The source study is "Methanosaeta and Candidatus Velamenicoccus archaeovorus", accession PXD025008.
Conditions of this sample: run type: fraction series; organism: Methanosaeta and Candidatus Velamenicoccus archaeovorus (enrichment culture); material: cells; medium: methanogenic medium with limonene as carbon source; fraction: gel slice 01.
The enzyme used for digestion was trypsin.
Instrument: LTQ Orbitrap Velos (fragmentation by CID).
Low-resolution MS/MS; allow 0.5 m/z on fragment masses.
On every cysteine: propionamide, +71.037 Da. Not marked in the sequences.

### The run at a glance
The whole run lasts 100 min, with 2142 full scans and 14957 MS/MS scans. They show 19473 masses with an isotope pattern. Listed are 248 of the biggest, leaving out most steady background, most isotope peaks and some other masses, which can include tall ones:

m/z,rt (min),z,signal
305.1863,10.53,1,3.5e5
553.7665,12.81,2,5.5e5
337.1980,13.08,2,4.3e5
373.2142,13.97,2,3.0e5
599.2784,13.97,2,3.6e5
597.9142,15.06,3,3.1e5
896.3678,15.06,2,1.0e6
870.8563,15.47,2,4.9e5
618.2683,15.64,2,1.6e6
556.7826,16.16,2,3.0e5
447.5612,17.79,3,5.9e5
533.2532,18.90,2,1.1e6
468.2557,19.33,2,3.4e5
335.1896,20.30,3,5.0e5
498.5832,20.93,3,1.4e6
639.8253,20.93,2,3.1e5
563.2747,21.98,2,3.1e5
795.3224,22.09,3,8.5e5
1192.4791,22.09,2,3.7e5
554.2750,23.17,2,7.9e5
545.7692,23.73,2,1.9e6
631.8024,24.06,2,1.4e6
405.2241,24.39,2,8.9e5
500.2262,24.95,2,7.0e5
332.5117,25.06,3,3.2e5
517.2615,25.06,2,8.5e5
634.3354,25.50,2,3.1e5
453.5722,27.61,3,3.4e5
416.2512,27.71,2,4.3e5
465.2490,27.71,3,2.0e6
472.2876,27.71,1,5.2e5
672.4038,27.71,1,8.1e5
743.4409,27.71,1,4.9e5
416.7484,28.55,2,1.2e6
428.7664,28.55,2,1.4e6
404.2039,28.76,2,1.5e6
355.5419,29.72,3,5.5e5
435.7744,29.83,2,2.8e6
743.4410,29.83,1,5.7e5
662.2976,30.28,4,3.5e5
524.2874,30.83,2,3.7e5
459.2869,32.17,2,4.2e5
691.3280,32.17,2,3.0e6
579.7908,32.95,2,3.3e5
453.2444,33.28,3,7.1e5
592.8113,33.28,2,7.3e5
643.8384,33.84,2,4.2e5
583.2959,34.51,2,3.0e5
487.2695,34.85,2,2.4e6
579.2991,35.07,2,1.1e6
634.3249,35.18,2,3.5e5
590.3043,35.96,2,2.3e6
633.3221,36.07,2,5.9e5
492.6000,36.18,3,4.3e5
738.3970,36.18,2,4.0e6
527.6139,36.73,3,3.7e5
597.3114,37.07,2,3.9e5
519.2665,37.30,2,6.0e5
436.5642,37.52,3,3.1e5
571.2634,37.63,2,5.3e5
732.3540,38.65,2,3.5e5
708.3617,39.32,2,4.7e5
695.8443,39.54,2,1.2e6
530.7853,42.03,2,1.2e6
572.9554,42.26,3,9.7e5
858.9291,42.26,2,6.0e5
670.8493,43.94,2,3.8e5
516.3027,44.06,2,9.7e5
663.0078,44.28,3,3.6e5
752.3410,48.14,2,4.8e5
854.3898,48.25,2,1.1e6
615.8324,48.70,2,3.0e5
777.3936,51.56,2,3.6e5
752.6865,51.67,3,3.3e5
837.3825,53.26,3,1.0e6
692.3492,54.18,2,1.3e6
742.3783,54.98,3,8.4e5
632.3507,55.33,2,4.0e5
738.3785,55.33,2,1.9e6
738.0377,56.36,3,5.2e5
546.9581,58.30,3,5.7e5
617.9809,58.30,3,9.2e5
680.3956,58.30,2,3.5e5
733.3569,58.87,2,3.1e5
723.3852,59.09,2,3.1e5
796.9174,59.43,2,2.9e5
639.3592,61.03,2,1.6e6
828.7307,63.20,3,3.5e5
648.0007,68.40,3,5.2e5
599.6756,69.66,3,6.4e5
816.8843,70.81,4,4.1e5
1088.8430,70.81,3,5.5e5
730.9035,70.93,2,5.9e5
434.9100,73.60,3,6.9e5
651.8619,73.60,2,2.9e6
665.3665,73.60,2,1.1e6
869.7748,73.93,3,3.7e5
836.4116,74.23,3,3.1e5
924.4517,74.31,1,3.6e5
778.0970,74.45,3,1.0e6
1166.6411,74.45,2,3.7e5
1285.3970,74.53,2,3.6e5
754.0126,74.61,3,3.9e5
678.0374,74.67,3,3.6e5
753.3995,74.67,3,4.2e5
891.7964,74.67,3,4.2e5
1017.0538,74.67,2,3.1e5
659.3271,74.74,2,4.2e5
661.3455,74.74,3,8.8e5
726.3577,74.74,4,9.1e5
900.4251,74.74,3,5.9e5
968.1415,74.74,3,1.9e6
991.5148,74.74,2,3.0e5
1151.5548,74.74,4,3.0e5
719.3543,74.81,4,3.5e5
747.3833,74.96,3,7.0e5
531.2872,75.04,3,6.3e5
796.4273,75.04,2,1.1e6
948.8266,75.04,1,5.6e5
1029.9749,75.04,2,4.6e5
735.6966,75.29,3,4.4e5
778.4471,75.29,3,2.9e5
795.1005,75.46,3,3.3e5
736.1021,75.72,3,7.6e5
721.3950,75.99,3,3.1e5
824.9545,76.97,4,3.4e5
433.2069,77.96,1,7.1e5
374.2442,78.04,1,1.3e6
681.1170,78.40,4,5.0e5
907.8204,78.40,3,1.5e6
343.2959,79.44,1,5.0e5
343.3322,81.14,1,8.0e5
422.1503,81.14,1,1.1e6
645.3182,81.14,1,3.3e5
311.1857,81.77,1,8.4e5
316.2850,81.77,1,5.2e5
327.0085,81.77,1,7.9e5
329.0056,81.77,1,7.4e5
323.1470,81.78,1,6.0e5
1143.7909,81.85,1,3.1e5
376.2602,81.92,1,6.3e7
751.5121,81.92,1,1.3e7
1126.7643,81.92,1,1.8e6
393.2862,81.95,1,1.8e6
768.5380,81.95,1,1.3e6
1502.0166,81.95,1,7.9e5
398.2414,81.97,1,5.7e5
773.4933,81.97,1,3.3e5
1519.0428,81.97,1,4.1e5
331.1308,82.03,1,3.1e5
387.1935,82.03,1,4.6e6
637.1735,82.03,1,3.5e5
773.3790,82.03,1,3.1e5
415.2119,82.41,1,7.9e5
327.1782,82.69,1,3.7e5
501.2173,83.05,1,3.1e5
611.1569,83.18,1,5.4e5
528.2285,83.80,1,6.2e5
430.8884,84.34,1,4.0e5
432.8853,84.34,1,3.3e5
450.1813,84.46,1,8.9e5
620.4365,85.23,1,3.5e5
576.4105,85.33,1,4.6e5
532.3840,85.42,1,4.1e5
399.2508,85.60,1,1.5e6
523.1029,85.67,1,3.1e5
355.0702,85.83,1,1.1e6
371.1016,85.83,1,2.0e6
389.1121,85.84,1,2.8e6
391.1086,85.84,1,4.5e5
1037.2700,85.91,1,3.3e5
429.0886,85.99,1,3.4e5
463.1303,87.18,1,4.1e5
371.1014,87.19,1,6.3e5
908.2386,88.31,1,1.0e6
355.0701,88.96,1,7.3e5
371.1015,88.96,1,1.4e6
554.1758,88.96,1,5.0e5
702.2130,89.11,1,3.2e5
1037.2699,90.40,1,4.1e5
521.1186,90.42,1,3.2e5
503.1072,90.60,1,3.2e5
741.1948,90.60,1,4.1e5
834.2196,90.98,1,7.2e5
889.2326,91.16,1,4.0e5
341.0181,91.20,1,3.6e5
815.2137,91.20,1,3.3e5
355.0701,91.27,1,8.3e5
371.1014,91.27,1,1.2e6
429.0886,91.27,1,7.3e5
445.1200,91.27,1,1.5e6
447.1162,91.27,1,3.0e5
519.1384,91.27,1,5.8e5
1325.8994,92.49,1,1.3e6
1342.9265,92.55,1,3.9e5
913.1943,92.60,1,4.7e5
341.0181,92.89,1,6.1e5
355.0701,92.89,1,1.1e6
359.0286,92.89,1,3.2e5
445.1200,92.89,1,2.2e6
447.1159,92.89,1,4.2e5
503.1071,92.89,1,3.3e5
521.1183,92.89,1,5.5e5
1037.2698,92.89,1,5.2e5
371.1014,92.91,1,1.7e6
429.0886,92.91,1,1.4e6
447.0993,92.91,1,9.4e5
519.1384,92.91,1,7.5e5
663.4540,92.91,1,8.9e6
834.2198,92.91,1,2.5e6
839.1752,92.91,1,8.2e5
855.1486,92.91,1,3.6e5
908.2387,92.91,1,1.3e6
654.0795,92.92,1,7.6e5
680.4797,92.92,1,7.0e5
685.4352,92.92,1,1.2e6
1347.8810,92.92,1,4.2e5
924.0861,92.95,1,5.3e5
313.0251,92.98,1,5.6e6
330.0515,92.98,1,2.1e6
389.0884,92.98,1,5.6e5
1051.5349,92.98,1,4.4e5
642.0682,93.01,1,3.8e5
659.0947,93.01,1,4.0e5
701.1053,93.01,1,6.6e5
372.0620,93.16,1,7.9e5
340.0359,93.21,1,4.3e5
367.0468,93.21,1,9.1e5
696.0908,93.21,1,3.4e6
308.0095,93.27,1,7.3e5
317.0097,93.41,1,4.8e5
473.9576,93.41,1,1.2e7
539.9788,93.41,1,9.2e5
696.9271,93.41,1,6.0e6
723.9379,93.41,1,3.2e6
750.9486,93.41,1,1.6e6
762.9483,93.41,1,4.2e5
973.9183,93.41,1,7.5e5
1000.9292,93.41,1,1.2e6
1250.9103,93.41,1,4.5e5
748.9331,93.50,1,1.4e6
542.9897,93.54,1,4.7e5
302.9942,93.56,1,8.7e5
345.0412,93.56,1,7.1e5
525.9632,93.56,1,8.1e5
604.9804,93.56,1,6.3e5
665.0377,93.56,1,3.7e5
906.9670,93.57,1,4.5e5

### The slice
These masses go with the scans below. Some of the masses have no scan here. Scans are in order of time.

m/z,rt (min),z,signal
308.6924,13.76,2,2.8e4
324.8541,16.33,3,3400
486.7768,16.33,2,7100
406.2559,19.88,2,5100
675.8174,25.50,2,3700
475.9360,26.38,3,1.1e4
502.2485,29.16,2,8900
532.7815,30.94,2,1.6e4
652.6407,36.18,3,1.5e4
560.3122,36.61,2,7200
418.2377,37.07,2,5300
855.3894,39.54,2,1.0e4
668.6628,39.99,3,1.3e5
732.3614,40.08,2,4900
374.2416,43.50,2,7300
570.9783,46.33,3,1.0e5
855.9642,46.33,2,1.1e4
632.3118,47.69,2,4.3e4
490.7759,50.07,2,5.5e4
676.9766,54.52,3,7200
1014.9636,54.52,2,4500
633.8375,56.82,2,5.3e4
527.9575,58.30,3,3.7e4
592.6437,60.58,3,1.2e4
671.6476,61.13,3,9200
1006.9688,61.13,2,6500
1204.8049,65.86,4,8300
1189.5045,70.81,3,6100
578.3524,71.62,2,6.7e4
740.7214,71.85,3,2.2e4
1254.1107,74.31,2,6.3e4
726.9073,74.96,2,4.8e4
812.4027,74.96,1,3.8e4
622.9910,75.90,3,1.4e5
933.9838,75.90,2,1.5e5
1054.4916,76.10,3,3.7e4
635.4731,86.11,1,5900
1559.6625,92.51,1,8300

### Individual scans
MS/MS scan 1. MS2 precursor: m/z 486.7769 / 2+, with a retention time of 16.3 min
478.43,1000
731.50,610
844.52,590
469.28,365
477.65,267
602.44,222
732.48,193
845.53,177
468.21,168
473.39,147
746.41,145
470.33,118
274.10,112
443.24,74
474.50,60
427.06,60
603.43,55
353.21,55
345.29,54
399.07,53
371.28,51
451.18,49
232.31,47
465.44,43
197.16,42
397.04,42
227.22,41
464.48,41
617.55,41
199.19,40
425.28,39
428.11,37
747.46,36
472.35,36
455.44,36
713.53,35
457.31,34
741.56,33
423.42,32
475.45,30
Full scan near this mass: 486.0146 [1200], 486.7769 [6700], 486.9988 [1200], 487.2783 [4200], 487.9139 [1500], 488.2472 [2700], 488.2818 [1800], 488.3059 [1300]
Ions assigned:
- y2, 232.31
- y3, 345.29
- b3, 371.28
- a4, 472.35
- y4, 473.39
- y4 iso1, 474.50
- parent-H2O++, 477.65
- y5, 602.44
- y5 iso1, 603.43
- y6, 731.50
- y6 iso1, 732.48
- b6, 741.56
- y7, 844.52
- y7 iso1, 845.53
Top candidate: KLEEQLGR (99%)

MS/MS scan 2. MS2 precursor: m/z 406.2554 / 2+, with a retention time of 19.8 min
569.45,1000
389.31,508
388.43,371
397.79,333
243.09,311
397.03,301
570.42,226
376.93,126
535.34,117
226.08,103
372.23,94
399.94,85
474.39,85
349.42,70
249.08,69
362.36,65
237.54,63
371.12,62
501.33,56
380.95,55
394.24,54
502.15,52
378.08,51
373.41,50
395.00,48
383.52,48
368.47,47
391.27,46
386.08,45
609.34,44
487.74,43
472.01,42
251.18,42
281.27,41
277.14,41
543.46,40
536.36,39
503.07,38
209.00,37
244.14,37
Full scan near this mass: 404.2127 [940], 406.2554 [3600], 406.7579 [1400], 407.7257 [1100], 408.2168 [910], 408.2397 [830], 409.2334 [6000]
Ions assigned:
- b2-NH3, 226.08
- b2, 243.09
- parent-H2O++, 397.03
- b5-NH3, 535.34
- b5-NH3 iso1, 536.36
- y5, 569.45
- y5 iso1, 570.42
Top candidate: NQPVILK (70%)

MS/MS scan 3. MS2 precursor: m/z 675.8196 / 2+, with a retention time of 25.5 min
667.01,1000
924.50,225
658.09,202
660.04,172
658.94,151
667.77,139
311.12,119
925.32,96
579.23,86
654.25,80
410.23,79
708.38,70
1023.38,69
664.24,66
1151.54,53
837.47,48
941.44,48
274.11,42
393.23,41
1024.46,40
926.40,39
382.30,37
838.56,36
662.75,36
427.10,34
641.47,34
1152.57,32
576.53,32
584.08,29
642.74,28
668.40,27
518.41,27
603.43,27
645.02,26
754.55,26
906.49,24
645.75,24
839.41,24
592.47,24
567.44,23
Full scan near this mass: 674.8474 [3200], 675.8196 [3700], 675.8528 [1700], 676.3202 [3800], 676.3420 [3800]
Ions assigned:
- b3-NH3, 311.12
- y3, 393.23
- b4-NH3, 410.23
- b4, 427.10
- y5, 579.23
- parent-H2O++, 667.01
- y6, 708.38
- y7, 837.47
- y8-H2O, 906.49
- y8, 924.50
- y8 iso1, 925.32
- b9-NH3, 941.44
- y9, 1023.38
- y9 iso1, 1024.46
- y10, 1151.54
- y10 iso1, 1152.57
Top candidate: QAQVSEEGEFAR (99%)

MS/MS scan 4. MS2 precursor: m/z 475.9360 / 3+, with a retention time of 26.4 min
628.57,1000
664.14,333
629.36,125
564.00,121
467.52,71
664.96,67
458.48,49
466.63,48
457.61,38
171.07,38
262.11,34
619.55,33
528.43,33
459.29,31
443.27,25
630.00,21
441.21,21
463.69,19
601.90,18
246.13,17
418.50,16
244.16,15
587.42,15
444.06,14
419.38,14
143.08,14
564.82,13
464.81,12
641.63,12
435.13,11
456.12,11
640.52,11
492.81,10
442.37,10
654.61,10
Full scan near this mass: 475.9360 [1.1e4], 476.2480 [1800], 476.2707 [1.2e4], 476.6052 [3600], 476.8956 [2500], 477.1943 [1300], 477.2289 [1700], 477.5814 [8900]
Ions assigned:
- b2, 171.07
- y10++, 528.43
- y11++, 564.00
- y12++, 628.57
- y13++, 664.14
Top candidate: VAEAAVIGKPDEVK (99%)

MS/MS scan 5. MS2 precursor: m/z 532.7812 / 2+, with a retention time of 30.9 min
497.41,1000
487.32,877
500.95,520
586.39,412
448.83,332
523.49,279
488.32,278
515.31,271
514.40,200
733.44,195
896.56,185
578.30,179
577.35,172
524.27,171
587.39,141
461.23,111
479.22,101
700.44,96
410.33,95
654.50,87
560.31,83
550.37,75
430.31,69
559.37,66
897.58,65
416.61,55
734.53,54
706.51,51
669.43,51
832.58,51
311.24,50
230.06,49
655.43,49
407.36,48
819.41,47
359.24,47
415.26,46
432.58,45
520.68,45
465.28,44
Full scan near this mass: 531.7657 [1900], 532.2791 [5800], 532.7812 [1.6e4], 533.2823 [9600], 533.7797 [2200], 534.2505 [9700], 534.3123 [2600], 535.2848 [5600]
Ions assigned:
- y3, 359.24
- y4, 430.31
- y8++, 448.83
- b4-H2O, 461.23
- b4, 479.22
- y5, 487.32
- y5 iso1, 488.32
- y9++, 497.41
- a5, 550.37
- b5-H2O, 560.31
- b5, 578.30
- y6, 586.39
- y6 iso1, 587.39
- y7, 733.44
- y7 iso1, 734.53
- b8, 819.41
- y8, 896.56
- y8 iso1, 897.58
Top candidate: APYM[Oxidation]VGALAR (99%)

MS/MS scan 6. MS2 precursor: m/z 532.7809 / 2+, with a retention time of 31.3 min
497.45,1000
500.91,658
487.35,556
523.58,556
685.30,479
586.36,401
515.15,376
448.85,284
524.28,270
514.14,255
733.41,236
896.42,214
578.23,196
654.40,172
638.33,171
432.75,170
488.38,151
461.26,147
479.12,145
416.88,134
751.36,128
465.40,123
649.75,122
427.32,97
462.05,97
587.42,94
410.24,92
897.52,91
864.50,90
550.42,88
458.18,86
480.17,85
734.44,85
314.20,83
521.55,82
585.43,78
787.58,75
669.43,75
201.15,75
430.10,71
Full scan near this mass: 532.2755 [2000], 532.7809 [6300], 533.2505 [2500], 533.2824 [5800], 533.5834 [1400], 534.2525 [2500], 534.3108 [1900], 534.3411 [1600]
Same precursor as scan 5 and at about the same time. The peaks in common include that scan's b5, y4, y5, y6, y7, y8, y8++ and y9++.
Ions assigned:
- b3-H2O, 314.20
- y4, 430.10
- y8++, 448.85
- b4-H2O, 461.26
- b4, 479.12
- y5, 487.35
- y5 iso1, 488.38
- y9++, 497.45
- parent-H2O++, 523.58
- b5, 578.23
- y6, 586.36
- y6 iso1, 587.42
- y7, 733.41
- y7 iso1, 734.44
- y8, 896.42
- y8 iso1, 897.52
Top candidate: APYM[Oxidation]VGALAR (99%)

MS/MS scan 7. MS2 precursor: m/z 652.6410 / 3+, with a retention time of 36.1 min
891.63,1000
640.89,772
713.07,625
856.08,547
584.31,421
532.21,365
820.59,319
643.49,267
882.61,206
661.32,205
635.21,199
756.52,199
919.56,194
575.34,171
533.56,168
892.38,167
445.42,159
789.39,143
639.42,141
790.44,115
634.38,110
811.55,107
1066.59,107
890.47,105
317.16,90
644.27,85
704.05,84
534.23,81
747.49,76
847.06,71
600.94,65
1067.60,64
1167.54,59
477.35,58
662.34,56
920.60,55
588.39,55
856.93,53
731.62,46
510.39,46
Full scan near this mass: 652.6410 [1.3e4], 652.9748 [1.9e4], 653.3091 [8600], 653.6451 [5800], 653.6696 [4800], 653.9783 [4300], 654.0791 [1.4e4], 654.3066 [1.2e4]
Ions assigned:
- y3, 317.16
- y4, 445.42
- b4, 477.35
- y9-H2O++, 510.39
- y5, 532.21
- b9++, 533.56
- b11-H2O++ or y11-H2O++, 639.42
- y6 or b6, 661.32
- b12-H2O++, 704.05
- b12++, 713.07
- b13-H2O++, 747.49
- b13++, 756.52
- y7, 789.39
- b14-H2O++, 811.55
- b14++, 820.59
- b15-H2O++, 847.06
- b15++, 856.08
- b16-H2O++, 882.61
- y8, 890.47
- b16++, 891.63
- b8, 919.56
- b8 iso1, 920.60
- b9, 1066.59
- b9 iso1, 1067.60
- b10, 1167.54
Top candidate: HPEIPSEEFTQESQAAR (99%)

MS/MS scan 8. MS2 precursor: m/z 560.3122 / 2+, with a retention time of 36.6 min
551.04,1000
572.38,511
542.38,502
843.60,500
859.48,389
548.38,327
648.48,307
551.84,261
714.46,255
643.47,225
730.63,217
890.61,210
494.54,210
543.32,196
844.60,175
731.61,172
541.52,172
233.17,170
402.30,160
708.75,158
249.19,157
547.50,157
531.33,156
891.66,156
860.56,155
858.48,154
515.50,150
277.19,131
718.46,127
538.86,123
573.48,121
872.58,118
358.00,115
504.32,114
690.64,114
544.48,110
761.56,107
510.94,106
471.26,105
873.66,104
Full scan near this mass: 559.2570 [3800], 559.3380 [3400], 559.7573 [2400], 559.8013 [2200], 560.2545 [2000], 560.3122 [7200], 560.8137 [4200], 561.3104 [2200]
Ions assigned:
- a2, 249.19
- b2, 277.19
- y7++, 358.00
- y3, 402.30
- y4, 515.50
- b5, 548.38
- parent-H2O++, 551.04
- y5, 572.38
- y5 iso1, 573.48
- y6, 643.47
- y7, 714.46
- b7, 718.46
- y8, 843.60
- y8 iso1, 844.60
Top candidate: YLEAAGIVQR (99%)

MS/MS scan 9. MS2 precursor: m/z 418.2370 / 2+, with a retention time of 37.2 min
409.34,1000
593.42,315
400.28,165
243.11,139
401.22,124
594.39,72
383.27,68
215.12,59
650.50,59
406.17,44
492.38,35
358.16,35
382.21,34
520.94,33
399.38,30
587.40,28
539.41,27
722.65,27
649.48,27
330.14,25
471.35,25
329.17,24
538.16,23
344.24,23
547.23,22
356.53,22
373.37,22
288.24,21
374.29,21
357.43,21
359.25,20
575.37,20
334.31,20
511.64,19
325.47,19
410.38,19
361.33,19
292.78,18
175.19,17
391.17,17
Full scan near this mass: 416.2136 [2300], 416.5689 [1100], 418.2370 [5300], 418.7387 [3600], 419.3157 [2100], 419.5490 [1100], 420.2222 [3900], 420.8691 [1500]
Ions assigned:
- y1, 175.19
- a2, 215.12
- b2, 243.11
- y2, 288.24
- b3, 344.24
- b4-H2O, 383.27
- parent-H2O++, 409.34
- y4, 492.38
- y5-H2O, 575.37
- y5, 593.42
- y5 iso1, 594.39
Top candidate: LETGFLR (85%)

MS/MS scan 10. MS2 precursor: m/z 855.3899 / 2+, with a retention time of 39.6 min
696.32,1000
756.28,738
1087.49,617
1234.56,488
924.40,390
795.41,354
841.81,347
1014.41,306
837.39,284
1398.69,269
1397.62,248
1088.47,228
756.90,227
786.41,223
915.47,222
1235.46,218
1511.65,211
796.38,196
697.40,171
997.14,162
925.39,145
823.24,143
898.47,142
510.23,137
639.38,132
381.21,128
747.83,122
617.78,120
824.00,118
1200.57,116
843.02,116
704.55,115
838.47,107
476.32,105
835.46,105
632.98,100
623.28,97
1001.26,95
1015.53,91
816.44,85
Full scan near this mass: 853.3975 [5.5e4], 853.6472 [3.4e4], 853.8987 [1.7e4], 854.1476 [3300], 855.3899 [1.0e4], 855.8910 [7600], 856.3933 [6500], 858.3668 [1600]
Ions assigned:
- y3, 381.21
- b4, 476.32
- y4, 510.23
- y10++, 617.78
- b5, 623.28
- y5, 639.38
- y6, 696.32
- y6 iso1, 697.40
- y12++, 756.28
- b6, 786.41
- y7, 795.41
- y7 iso1, 796.38
- b7-NH3, 898.47
- b7, 915.47
- y8, 924.40
- y8 iso1, 925.39
- b8, 1014.41
- b8 iso1, 1015.53
- y9, 1087.49
- y9 iso1, 1088.47
- b10, 1200.57
- y10, 1234.56
- y10 iso1, 1235.46
- y11, 1397.62
- y11 iso1, 1398.69
- y12, 1511.65
Top candidate: VVNYM[Oxidation]YEVGEEAYK (99%)

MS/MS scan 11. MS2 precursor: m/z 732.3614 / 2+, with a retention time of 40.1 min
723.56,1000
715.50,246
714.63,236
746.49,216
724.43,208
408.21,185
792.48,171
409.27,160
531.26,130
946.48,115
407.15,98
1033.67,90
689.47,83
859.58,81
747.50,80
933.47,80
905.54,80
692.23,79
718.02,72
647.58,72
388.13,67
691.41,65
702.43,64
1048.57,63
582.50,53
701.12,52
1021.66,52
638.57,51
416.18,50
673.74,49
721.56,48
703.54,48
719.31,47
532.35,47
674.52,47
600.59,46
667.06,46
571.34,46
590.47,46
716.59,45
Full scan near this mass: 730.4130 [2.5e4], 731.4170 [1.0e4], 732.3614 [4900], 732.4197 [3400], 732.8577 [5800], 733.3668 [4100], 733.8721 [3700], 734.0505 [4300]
Ions assigned:
- b3-NH3, 388.13
- y7, 689.47
- parent-H2O++, 723.56
- y8, 746.49
- y8 iso1, 747.50
- y9, 859.58
- y10, 946.48
Top candidate: QEM[Oxidation]LSLGGDAALSR (90%)

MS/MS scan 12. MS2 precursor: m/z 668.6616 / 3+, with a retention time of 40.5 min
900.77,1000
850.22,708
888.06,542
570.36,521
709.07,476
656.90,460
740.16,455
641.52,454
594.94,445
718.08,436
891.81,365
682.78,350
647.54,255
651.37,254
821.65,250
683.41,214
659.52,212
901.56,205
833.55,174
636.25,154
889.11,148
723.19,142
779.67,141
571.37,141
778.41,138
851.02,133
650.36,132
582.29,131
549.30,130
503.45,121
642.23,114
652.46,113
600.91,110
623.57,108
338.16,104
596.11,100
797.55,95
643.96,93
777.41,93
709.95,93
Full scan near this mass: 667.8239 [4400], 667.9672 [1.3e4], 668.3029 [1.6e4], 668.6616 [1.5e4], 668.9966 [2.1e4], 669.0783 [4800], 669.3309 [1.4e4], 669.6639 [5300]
Ions assigned:
- y10++, 503.45
- y5, 570.36
- y5 iso1, 571.37
- y17+++, 600.91
- y13++, 682.78
- y6, 683.41
- b14-H2O++, 709.07
- b14++, 718.08
- y14++, 740.16
- y8, 797.55
- y15++, 821.65
- y16++, 850.22
- y17++, 900.77
Top candidate: GM[Oxidation]TGYNPYVHAGGIPLGQR (99%)

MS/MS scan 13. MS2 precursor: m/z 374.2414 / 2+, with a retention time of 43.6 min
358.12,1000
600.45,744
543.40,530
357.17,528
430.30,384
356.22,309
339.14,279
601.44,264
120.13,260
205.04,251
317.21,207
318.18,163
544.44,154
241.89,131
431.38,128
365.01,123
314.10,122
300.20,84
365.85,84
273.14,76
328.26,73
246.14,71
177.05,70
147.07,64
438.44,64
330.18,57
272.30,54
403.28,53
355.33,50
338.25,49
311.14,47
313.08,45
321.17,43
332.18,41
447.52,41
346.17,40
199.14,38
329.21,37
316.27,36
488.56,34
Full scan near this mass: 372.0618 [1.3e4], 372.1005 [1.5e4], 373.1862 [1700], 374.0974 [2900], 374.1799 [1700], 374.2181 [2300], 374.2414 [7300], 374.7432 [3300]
Ions assigned:
- y1, 147.07
- a2, 177.05
- b2, 205.04
- y2, 246.14
- y5++, 272.30
- b3-H2O or y3-NH3, 300.20
- y3, 317.21
- b3, 318.18
- a4, 403.28
- y4, 430.30
- y4 iso1, 431.38
- y5, 543.40
- y5 iso1, 544.44
- y6, 600.45
Top candidate: FGLLAVK (99%)

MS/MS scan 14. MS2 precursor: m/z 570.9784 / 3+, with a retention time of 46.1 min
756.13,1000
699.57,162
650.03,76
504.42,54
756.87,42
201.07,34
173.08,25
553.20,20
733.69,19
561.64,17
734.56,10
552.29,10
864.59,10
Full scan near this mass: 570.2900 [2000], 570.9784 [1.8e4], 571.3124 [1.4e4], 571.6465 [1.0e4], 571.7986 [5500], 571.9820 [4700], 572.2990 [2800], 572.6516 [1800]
Ions assigned:
- a2, 173.08
- b2, 201.07
- y13+++, 504.42
- y11++, 650.03
- y12++, 699.57
- y13++, 756.13
Top candidate: TVIVNMDLAHQTLQK (60%)

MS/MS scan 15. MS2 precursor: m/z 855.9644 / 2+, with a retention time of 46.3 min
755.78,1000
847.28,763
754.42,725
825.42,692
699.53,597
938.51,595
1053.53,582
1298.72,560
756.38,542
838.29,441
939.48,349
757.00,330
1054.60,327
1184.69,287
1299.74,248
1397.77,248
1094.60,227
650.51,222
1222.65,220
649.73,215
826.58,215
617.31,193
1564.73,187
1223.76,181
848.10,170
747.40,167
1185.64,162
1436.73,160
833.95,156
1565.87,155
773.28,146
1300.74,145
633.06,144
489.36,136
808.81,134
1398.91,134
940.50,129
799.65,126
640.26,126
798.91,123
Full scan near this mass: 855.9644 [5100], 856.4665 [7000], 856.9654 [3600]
Ions assigned:
- y4, 489.36
- y5, 617.31
- b6-H2O, 640.26
- y11++, 649.73
- y12++, 699.53
- y6, 754.42
- y13++, 755.78
- b7, 773.28
- y7, 825.42
- y7 iso1, 826.58
- parent-H2O++, 847.28
- y8, 938.51
- y8 iso1, 939.48
- y9, 1053.53
- y9 iso1, 1054.60
- b10, 1094.60
- y10, 1184.69
- y10 iso1, 1185.64
- b11, 1222.65
- b11 iso1, 1223.76
- y11, 1298.72
- y11 iso1, 1299.74
- y12, 1397.77
- y12 iso1, 1398.91
- b13, 1436.73
- b14, 1564.73
- b14 iso1, 1565.87
Top candidate: TVIVNMDLAHQTLQK (99%)

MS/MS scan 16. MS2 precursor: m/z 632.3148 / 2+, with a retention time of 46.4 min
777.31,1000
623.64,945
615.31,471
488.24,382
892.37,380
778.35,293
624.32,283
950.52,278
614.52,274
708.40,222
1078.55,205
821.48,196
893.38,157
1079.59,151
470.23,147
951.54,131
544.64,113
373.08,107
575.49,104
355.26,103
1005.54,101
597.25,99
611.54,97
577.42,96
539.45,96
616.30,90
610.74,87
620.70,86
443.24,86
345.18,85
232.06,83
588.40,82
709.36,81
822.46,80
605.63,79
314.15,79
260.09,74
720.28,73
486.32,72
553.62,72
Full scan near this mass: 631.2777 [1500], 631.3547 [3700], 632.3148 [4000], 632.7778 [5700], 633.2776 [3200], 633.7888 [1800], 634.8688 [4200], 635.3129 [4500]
Ions assigned:
- b4, 314.15
- b5, 443.24
- y11++, 575.49
- y5, 577.42
- parent-H2O++, 623.64
- y6, 708.40
- y6 iso1, 709.36
- y7, 821.48
- y7 iso1, 822.46
- y8, 950.52
- y8 iso1, 951.54
- y10, 1078.55
- y10 iso1, 1079.59
Top candidate: NAGAEIMTDLTK (99%)

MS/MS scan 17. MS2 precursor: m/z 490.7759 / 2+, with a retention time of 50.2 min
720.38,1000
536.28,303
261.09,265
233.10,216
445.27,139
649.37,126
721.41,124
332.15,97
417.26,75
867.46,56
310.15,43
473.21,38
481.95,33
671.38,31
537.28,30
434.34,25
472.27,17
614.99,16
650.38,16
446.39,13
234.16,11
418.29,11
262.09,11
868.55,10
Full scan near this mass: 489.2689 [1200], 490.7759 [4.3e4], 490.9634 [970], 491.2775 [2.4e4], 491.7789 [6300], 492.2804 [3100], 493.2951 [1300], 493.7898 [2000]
Ions assigned:
- a2, 233.10
- b2, 261.09
- y2, 310.15
- b3, 332.15
- a4, 417.26
- y7++, 434.34
- b4, 445.27
- b4 iso1, 446.39
- parent-H2O++, 481.95
- y4, 536.28
- y4 iso1, 537.28
- y5, 649.37
- y5 iso1, 650.38
- b6, 671.38
- y6, 720.38
- y6 iso1, 721.41
- y7, 867.46
- y7 iso1, 868.55
Top candidate: LFAIPEYK (99%)

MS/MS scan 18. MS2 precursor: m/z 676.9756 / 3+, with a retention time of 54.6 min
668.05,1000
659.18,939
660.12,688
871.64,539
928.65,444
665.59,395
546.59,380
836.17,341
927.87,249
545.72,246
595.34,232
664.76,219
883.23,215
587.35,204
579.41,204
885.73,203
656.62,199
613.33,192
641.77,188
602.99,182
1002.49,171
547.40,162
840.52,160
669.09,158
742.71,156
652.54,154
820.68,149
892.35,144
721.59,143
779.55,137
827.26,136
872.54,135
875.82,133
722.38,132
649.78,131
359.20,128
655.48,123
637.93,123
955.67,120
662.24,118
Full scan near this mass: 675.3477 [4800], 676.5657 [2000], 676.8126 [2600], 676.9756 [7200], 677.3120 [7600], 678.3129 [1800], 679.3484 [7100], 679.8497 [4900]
Ions assigned:
- y3, 359.20
- y5, 587.35
- y10++, 595.34
- b13++, 779.55
- b14++, 836.17
- b7, 840.52
- b15++, 871.64
- y15++, 892.35
- b16++, 927.87
Top candidate: VM[Oxidation]PSFVYDEDNEDLAIR (90%)

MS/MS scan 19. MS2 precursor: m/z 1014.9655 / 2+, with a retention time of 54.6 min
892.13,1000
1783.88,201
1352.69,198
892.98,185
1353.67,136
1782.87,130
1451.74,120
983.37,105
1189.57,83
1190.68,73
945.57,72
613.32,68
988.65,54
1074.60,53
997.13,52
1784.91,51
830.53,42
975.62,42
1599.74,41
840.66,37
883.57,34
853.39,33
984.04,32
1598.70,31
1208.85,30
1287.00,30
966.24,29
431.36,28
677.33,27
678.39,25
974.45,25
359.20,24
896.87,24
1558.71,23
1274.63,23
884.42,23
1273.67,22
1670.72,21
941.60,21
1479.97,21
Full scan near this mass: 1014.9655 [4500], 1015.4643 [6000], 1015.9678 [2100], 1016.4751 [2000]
Same neutral mass as scan 18, at another charge and at about the same time. The peaks in common include scan 18's b7, y3 and y15++.
Ions assigned:
- y3, 359.20
- b4, 431.36
- b6, 677.33
- y7, 830.53
- b7, 840.66
- y15++, 892.13
- y8, 945.57
- y9, 1074.60
- y10, 1189.57
- y10 iso1, 1190.68
- y11, 1352.69
- y11 iso1, 1353.67
- y12, 1451.74
- y13, 1598.70
- b14, 1670.72
- y15, 1782.87
Top candidate: VM[Oxidation]PSFVYDEDNEDLAIR (99%)

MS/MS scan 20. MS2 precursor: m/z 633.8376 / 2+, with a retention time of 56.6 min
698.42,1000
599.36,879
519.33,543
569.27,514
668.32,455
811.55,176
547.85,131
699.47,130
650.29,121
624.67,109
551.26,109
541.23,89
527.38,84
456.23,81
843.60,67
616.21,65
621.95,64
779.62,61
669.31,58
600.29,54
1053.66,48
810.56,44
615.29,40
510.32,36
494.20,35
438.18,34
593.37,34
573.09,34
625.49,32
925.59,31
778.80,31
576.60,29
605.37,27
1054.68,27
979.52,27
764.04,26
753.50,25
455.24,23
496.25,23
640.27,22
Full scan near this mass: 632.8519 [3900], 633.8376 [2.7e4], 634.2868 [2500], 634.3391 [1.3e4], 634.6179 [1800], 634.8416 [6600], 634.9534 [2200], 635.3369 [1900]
Ions assigned:
- b5-H2O, 438.18
- b5, 456.23
- y9++, 519.33
- a6, 541.23
- y10++, 547.85
- b6-H2O, 551.26
- b6, 569.27
- y5, 599.36
- y5 iso1, 600.29
- parent-H2O++, 624.67
- b7-H2O, 650.29
- b7, 668.32
- b7 iso1, 669.31
- y6, 698.42
- y6 iso1, 699.47
- y7, 811.55
- b10, 979.52
Top candidate: DGGPEIVPDVLR (99%)

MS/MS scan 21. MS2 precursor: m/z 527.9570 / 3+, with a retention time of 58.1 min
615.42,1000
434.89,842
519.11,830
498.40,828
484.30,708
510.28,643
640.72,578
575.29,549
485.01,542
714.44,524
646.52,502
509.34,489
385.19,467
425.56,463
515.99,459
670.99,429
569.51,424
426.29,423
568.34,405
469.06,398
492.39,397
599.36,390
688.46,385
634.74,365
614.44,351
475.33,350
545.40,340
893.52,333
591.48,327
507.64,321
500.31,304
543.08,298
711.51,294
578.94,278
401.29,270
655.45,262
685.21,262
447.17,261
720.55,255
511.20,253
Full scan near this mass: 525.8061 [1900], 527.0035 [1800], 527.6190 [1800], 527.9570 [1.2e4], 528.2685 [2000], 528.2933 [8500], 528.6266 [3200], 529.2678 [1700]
Ions assigned:
- y4, 385.19
- b5, 426.29
- y5 or b12-H2O++, 498.40
- b12++ or y11++, 507.64
- b13++ or y12++, 543.08
- b7, 568.34
- y13++, 578.94
- b14++, 599.36
- y14++, 614.44
- b8, 655.45
- y15++, 670.99
- b16++, 685.21
- y16-H2O++, 711.51
- y16++, 720.55
Top candidate: AAVLAAASGITSAIATGH (99%)

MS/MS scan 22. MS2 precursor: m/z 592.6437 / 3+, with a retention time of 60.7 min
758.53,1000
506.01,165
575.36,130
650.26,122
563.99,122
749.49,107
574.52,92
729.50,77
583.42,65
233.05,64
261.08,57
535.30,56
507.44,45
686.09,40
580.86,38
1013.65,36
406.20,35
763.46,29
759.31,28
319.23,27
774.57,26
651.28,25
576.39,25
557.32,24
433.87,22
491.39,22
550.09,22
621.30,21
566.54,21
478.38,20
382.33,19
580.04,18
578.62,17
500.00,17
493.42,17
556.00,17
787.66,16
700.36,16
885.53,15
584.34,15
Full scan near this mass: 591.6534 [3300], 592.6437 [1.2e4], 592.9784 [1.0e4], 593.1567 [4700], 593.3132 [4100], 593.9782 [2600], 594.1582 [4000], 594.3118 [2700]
Ions assigned:
- b2, 261.08
- y3, 319.23
- y4, 406.20
- y14+++, 506.01
- b9++, 507.44
- y5, 535.30
- b10++, 563.99
- b5-H2O, 583.42
- b11++, 621.30
- y6, 650.26
- y6 iso1, 651.28
- b12++, 686.09
- b13++, 729.50
- y14++, 758.53
- y7, 763.46
- b9, 1013.65
Top candidate: FLPDKAIDLLDESGSR (90%)

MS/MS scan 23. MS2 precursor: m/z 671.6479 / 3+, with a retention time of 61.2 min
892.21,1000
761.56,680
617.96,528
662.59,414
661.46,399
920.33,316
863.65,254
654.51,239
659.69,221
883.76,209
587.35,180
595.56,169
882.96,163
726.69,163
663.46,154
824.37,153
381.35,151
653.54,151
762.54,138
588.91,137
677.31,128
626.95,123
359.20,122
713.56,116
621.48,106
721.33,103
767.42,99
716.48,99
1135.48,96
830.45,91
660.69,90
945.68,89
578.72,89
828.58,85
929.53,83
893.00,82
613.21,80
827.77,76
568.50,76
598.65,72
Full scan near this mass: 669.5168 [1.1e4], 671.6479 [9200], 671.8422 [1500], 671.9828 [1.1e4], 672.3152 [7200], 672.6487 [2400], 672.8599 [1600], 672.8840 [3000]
Relative to scan 18, this peptide measures about 15.98 Da lighter. Recurring here: scan 18's y3, y5, y10++ and y15++. Shifted by that mass, divided by the ion's charge: scan 18's b7 to 824.37, b14++ to 827.77, b15++ to 863.65, b16++ to 920.33.
Ions assigned:
- y3, 359.20
- y5, 587.35
- y10++, 595.56
- b6, 661.46
- y6, 716.48
- y12++, 726.69
- b7, 824.37
- b14++, 827.77
- y7, 830.45
- b15++, 863.65
- y15++, 892.21
- b16++, 920.33
Top candidate: VMPSFVYDEDNEDLAIR (99%)

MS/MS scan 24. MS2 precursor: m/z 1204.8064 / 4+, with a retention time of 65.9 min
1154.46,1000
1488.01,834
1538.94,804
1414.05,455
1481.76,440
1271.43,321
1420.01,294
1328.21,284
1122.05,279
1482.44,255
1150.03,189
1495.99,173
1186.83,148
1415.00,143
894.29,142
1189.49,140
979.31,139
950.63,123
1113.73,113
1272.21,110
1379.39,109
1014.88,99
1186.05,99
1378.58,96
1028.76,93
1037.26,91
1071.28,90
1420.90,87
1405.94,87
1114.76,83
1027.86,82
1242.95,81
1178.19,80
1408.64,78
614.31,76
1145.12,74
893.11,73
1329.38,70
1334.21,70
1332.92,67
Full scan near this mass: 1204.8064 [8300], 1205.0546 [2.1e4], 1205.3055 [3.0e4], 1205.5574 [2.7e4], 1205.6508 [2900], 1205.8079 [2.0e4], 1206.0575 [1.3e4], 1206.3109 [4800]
Ions assigned: no ion series assigned
Top candidate: no reliable match

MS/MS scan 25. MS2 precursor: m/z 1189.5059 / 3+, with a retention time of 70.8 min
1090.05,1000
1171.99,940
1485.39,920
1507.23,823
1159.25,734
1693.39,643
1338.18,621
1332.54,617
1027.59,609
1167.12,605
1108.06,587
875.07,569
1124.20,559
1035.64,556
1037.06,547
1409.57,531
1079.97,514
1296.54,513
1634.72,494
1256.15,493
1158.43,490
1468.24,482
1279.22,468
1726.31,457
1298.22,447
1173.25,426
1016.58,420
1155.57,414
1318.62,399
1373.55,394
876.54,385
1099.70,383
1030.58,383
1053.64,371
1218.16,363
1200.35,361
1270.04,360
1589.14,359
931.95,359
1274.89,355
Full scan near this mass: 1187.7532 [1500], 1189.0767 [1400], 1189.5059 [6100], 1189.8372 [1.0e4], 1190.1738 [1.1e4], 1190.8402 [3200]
Ions assigned: no ion series assigned
Top candidate: none found

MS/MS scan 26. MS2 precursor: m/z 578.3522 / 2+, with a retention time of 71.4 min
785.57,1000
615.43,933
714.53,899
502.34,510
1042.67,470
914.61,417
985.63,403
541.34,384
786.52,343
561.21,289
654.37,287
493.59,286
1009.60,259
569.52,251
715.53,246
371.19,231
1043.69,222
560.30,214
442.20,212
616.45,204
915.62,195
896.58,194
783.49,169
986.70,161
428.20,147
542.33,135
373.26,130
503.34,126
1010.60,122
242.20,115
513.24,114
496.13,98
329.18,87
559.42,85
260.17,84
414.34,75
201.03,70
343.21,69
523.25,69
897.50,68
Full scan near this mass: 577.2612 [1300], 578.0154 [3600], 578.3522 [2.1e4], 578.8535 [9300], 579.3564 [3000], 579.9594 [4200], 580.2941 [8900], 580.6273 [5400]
Ions assigned:
- b3, 242.20
- y2, 260.17
- a4, 343.21
- b4, 371.19
- y3, 373.26
- a5, 414.34
- b5, 442.20
- y9++, 493.59
- y4, 502.34
- y4 iso1, 503.34
- b6-H2O, 523.25
- b6, 541.34
- b6 iso1, 542.33
- parent-H2O++, 569.52
- y5, 615.43
- y5 iso1, 616.45
- b7, 654.37
- y6, 714.53
- y6 iso1, 715.53
- b8, 783.49
- y7, 785.57
- y7 iso1, 786.52
- b9, 896.58
- y8, 914.61
- y8 iso1, 915.62
- y9, 985.63
- y9 iso1, 986.70
- b10, 1009.60
- b10 iso1, 1010.60
- y10, 1042.67
- y10 iso1, 1043.69
Top candidate: IGAEAVLELLK (99%)

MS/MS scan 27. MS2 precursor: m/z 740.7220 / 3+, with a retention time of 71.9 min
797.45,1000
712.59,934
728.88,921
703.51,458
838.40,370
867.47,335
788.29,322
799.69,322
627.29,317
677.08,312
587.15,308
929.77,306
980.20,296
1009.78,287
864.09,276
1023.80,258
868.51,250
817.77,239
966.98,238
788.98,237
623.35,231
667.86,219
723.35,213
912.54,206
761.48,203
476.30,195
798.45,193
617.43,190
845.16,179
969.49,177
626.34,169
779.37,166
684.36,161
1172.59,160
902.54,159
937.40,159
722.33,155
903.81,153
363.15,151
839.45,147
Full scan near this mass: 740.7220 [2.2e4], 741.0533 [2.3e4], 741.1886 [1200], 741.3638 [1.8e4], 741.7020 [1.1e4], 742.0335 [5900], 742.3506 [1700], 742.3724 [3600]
Ions assigned:
- y3, 363.15
- y4, 476.30
- y11-H2O++, 617.43
- y5, 623.35
- y11++, 626.34
- b6, 627.29
- y12-H2O++, 667.86
- y12++, 677.08
- b7, 684.36
- y13-H2O++, 703.51
- y13++, 712.59
- b8-H2O, 779.37
- b8 or y15++, 797.45
- b16++, 799.69
- y7, 838.40
- y7 iso1, 839.45
- y16-H2O++, 845.16
- b17-H2O++, 864.09
- b18++, 929.77
- y8, 937.40
- b10, 969.49
- b19++, 980.20
- b20++, 1023.80
Top candidate: IAEEALGLATGQEVNTFLTSR (99%)

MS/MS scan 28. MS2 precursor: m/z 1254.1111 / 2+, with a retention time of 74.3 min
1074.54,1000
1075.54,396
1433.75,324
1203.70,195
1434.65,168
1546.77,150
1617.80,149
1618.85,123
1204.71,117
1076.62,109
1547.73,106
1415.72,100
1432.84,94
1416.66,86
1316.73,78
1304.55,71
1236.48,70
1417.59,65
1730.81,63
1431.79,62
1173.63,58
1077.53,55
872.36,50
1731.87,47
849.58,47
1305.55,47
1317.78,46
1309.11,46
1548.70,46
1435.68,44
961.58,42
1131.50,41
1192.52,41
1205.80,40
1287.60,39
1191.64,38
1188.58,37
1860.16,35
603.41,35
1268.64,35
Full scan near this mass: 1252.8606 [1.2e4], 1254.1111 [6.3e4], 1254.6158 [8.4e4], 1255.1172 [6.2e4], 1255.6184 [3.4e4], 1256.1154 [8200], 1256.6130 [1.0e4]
Ions assigned:
- y5, 603.41
- y7, 849.58
- b8-H2O, 872.36
- b9, 961.58
- y9, 1074.54
- y9 iso1, 1075.54
- b11-H2O, 1173.63
- b11, 1191.64
- y10, 1203.70
- y10 iso1, 1204.71
- b12-NH3, 1287.60
- b12, 1304.55
- b12 iso1, 1305.55
- y11, 1316.73
- y11 iso1, 1317.78
- b13-H2O, 1415.72
- y12, 1431.79
- b13, 1433.75
- b13 iso1, 1434.65
- y13, 1546.77
- y13 iso1, 1547.73
- y14, 1617.80
- y14 iso1, 1618.85
- y15, 1730.81
- y15 iso1, 1731.87
Top candidate: VFTGDQELADDLEPQFVLDVEK (99%)

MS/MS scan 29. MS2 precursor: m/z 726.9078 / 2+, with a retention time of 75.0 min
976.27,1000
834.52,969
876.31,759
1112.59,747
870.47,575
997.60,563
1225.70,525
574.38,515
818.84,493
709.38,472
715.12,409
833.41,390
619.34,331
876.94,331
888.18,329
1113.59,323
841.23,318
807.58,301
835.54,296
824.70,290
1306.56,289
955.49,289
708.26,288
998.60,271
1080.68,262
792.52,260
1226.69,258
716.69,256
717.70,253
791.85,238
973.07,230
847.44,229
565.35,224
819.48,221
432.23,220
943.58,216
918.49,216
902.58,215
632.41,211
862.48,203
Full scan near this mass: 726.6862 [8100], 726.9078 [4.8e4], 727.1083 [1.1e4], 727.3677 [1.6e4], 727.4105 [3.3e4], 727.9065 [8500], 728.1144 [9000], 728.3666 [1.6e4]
Ions assigned:
- y5, 574.38
- b5, 619.34
- y7, 834.52
- y7 iso1, 835.54
- b7-NH3, 862.48
- y8, 997.60
- y8 iso1, 998.60
- y9, 1112.59
- y9 iso1, 1113.59
- y10, 1225.70
- y10 iso1, 1226.69
Top candidate: LNIDYIFSQVLK (99%)

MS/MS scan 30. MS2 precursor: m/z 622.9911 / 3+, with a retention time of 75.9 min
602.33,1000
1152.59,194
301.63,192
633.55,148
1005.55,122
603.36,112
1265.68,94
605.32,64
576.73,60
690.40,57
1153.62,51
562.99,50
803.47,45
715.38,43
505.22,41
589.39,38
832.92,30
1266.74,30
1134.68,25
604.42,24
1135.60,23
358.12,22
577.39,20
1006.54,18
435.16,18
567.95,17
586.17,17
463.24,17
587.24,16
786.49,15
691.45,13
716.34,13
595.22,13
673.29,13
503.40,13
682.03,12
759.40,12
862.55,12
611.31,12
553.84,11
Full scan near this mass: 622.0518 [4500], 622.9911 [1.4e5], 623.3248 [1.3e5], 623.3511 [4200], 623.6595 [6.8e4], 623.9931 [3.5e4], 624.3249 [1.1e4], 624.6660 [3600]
Ions assigned:
- y5++, 301.63
- y6++, 358.12
- b4, 463.24
- y4, 505.22
- b10++, 576.73
- b5, 577.39
- y10++, 589.39
- y5, 602.33
- y5 iso1, 603.36
- b11++, 633.55
- b6, 690.40
- b6 iso1, 691.45
- y6, 715.38
- y6 iso1, 716.34
- b7, 803.47
- y14++, 832.92
- b9, 1005.55
- b9 iso1, 1006.54
- b10-H2O, 1134.68
- b10, 1152.59
- b10 iso1, 1153.62
- b11, 1265.68
- b11 iso1, 1266.74
Top candidate: TTFLNILSDFIPSNER (99%)

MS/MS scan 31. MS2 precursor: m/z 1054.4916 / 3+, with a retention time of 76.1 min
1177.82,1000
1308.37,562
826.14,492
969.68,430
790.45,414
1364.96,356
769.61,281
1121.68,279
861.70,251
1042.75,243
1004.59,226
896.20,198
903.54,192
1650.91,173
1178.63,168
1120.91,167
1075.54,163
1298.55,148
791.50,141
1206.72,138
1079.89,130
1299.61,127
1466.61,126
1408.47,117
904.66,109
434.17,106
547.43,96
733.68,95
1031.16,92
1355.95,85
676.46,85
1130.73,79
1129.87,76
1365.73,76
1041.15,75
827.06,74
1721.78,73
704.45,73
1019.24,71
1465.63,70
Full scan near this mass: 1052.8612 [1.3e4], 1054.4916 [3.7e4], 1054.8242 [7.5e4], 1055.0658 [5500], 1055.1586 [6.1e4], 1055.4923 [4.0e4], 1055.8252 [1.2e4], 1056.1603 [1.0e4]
Ions assigned:
- y4, 434.17
- y5, 547.43
- y6, 676.46
- b15++, 769.61
- y7, 790.45
- y7 iso1, 791.50
- b16++, 826.14
- b17++, 861.70
- b18-H2O++, 896.20
- y8, 903.54
- y8 iso1, 904.66
- b19-H2O++, 969.68
- y9, 1004.59
- y10, 1075.54
- b21++, 1079.89
- b22++, 1129.87
- b23-H2O++, 1177.82
- y11, 1206.72
- b12, 1298.55
- b12 iso1, 1299.61
- b25++, 1308.37
- b26-H2O++, 1355.95
- b26++, 1364.96
- b27++, 1408.47
- b28++, 1465.63
- b14, 1466.61
- b16, 1650.91
- b17, 1721.78
Top candidate: M[Oxidation]GPGIM[Oxidation]NTFTDTPAAIASFMATLNEISDGR (90%)

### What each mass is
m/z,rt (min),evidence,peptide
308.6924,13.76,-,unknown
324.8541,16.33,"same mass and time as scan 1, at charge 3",KLEEQLGR
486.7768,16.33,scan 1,KLEEQLGR
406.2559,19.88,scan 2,NQPVILK (uncertain)
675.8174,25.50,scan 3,QAQVSEEGEFAR
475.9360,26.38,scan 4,VAEAAVIGKPDEVK
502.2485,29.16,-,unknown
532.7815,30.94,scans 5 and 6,APYM[Oxidation]VGALAR
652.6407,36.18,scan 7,HPEIPSEEFTQESQAAR
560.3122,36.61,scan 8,YLEAAGIVQR
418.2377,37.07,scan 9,LETGFLR
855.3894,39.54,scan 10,VVNYM[Oxidation]YEVGEEAYK
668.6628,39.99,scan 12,GM[Oxidation]TGYNPYVHAGGIPLGQR
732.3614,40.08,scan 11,QEM[Oxidation]LSLGGDAALSR
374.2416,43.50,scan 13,FGLLAVK
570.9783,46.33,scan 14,TVIVNMDLAHQTLQK (uncertain)
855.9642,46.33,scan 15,TVIVNMDLAHQTLQK
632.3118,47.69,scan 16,NAGAEIMTDLTK
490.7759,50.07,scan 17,LFAIPEYK
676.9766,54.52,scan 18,VM[Oxidation]PSFVYDEDNEDLAIR
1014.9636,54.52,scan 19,VM[Oxidation]PSFVYDEDNEDLAIR
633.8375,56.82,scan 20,DGGPEIVPDVLR
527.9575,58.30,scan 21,AAVLAAASGITSAIATGH
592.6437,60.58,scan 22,FLPDKAIDLLDESGSR
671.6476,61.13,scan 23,VMPSFVYDEDNEDLAIR
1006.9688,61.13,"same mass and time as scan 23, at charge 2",VMPSFVYDEDNEDLAIR
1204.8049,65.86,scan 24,unknown
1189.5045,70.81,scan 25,unknown
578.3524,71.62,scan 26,IGAEAVLELLK
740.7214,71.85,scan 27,IAEEALGLATGQEVNTFLTSR
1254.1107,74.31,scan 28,VFTGDQELADDLEPQFVLDVEK
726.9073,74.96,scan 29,LNIDYIFSQVLK
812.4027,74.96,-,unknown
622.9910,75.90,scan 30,TTFLNILSDFIPSNER
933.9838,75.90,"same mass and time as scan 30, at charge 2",TTFLNILSDFIPSNER
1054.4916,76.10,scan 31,M[Oxidation]GPGIM[Oxidation]NTFTDTPAAIASFMATLNEISDGR
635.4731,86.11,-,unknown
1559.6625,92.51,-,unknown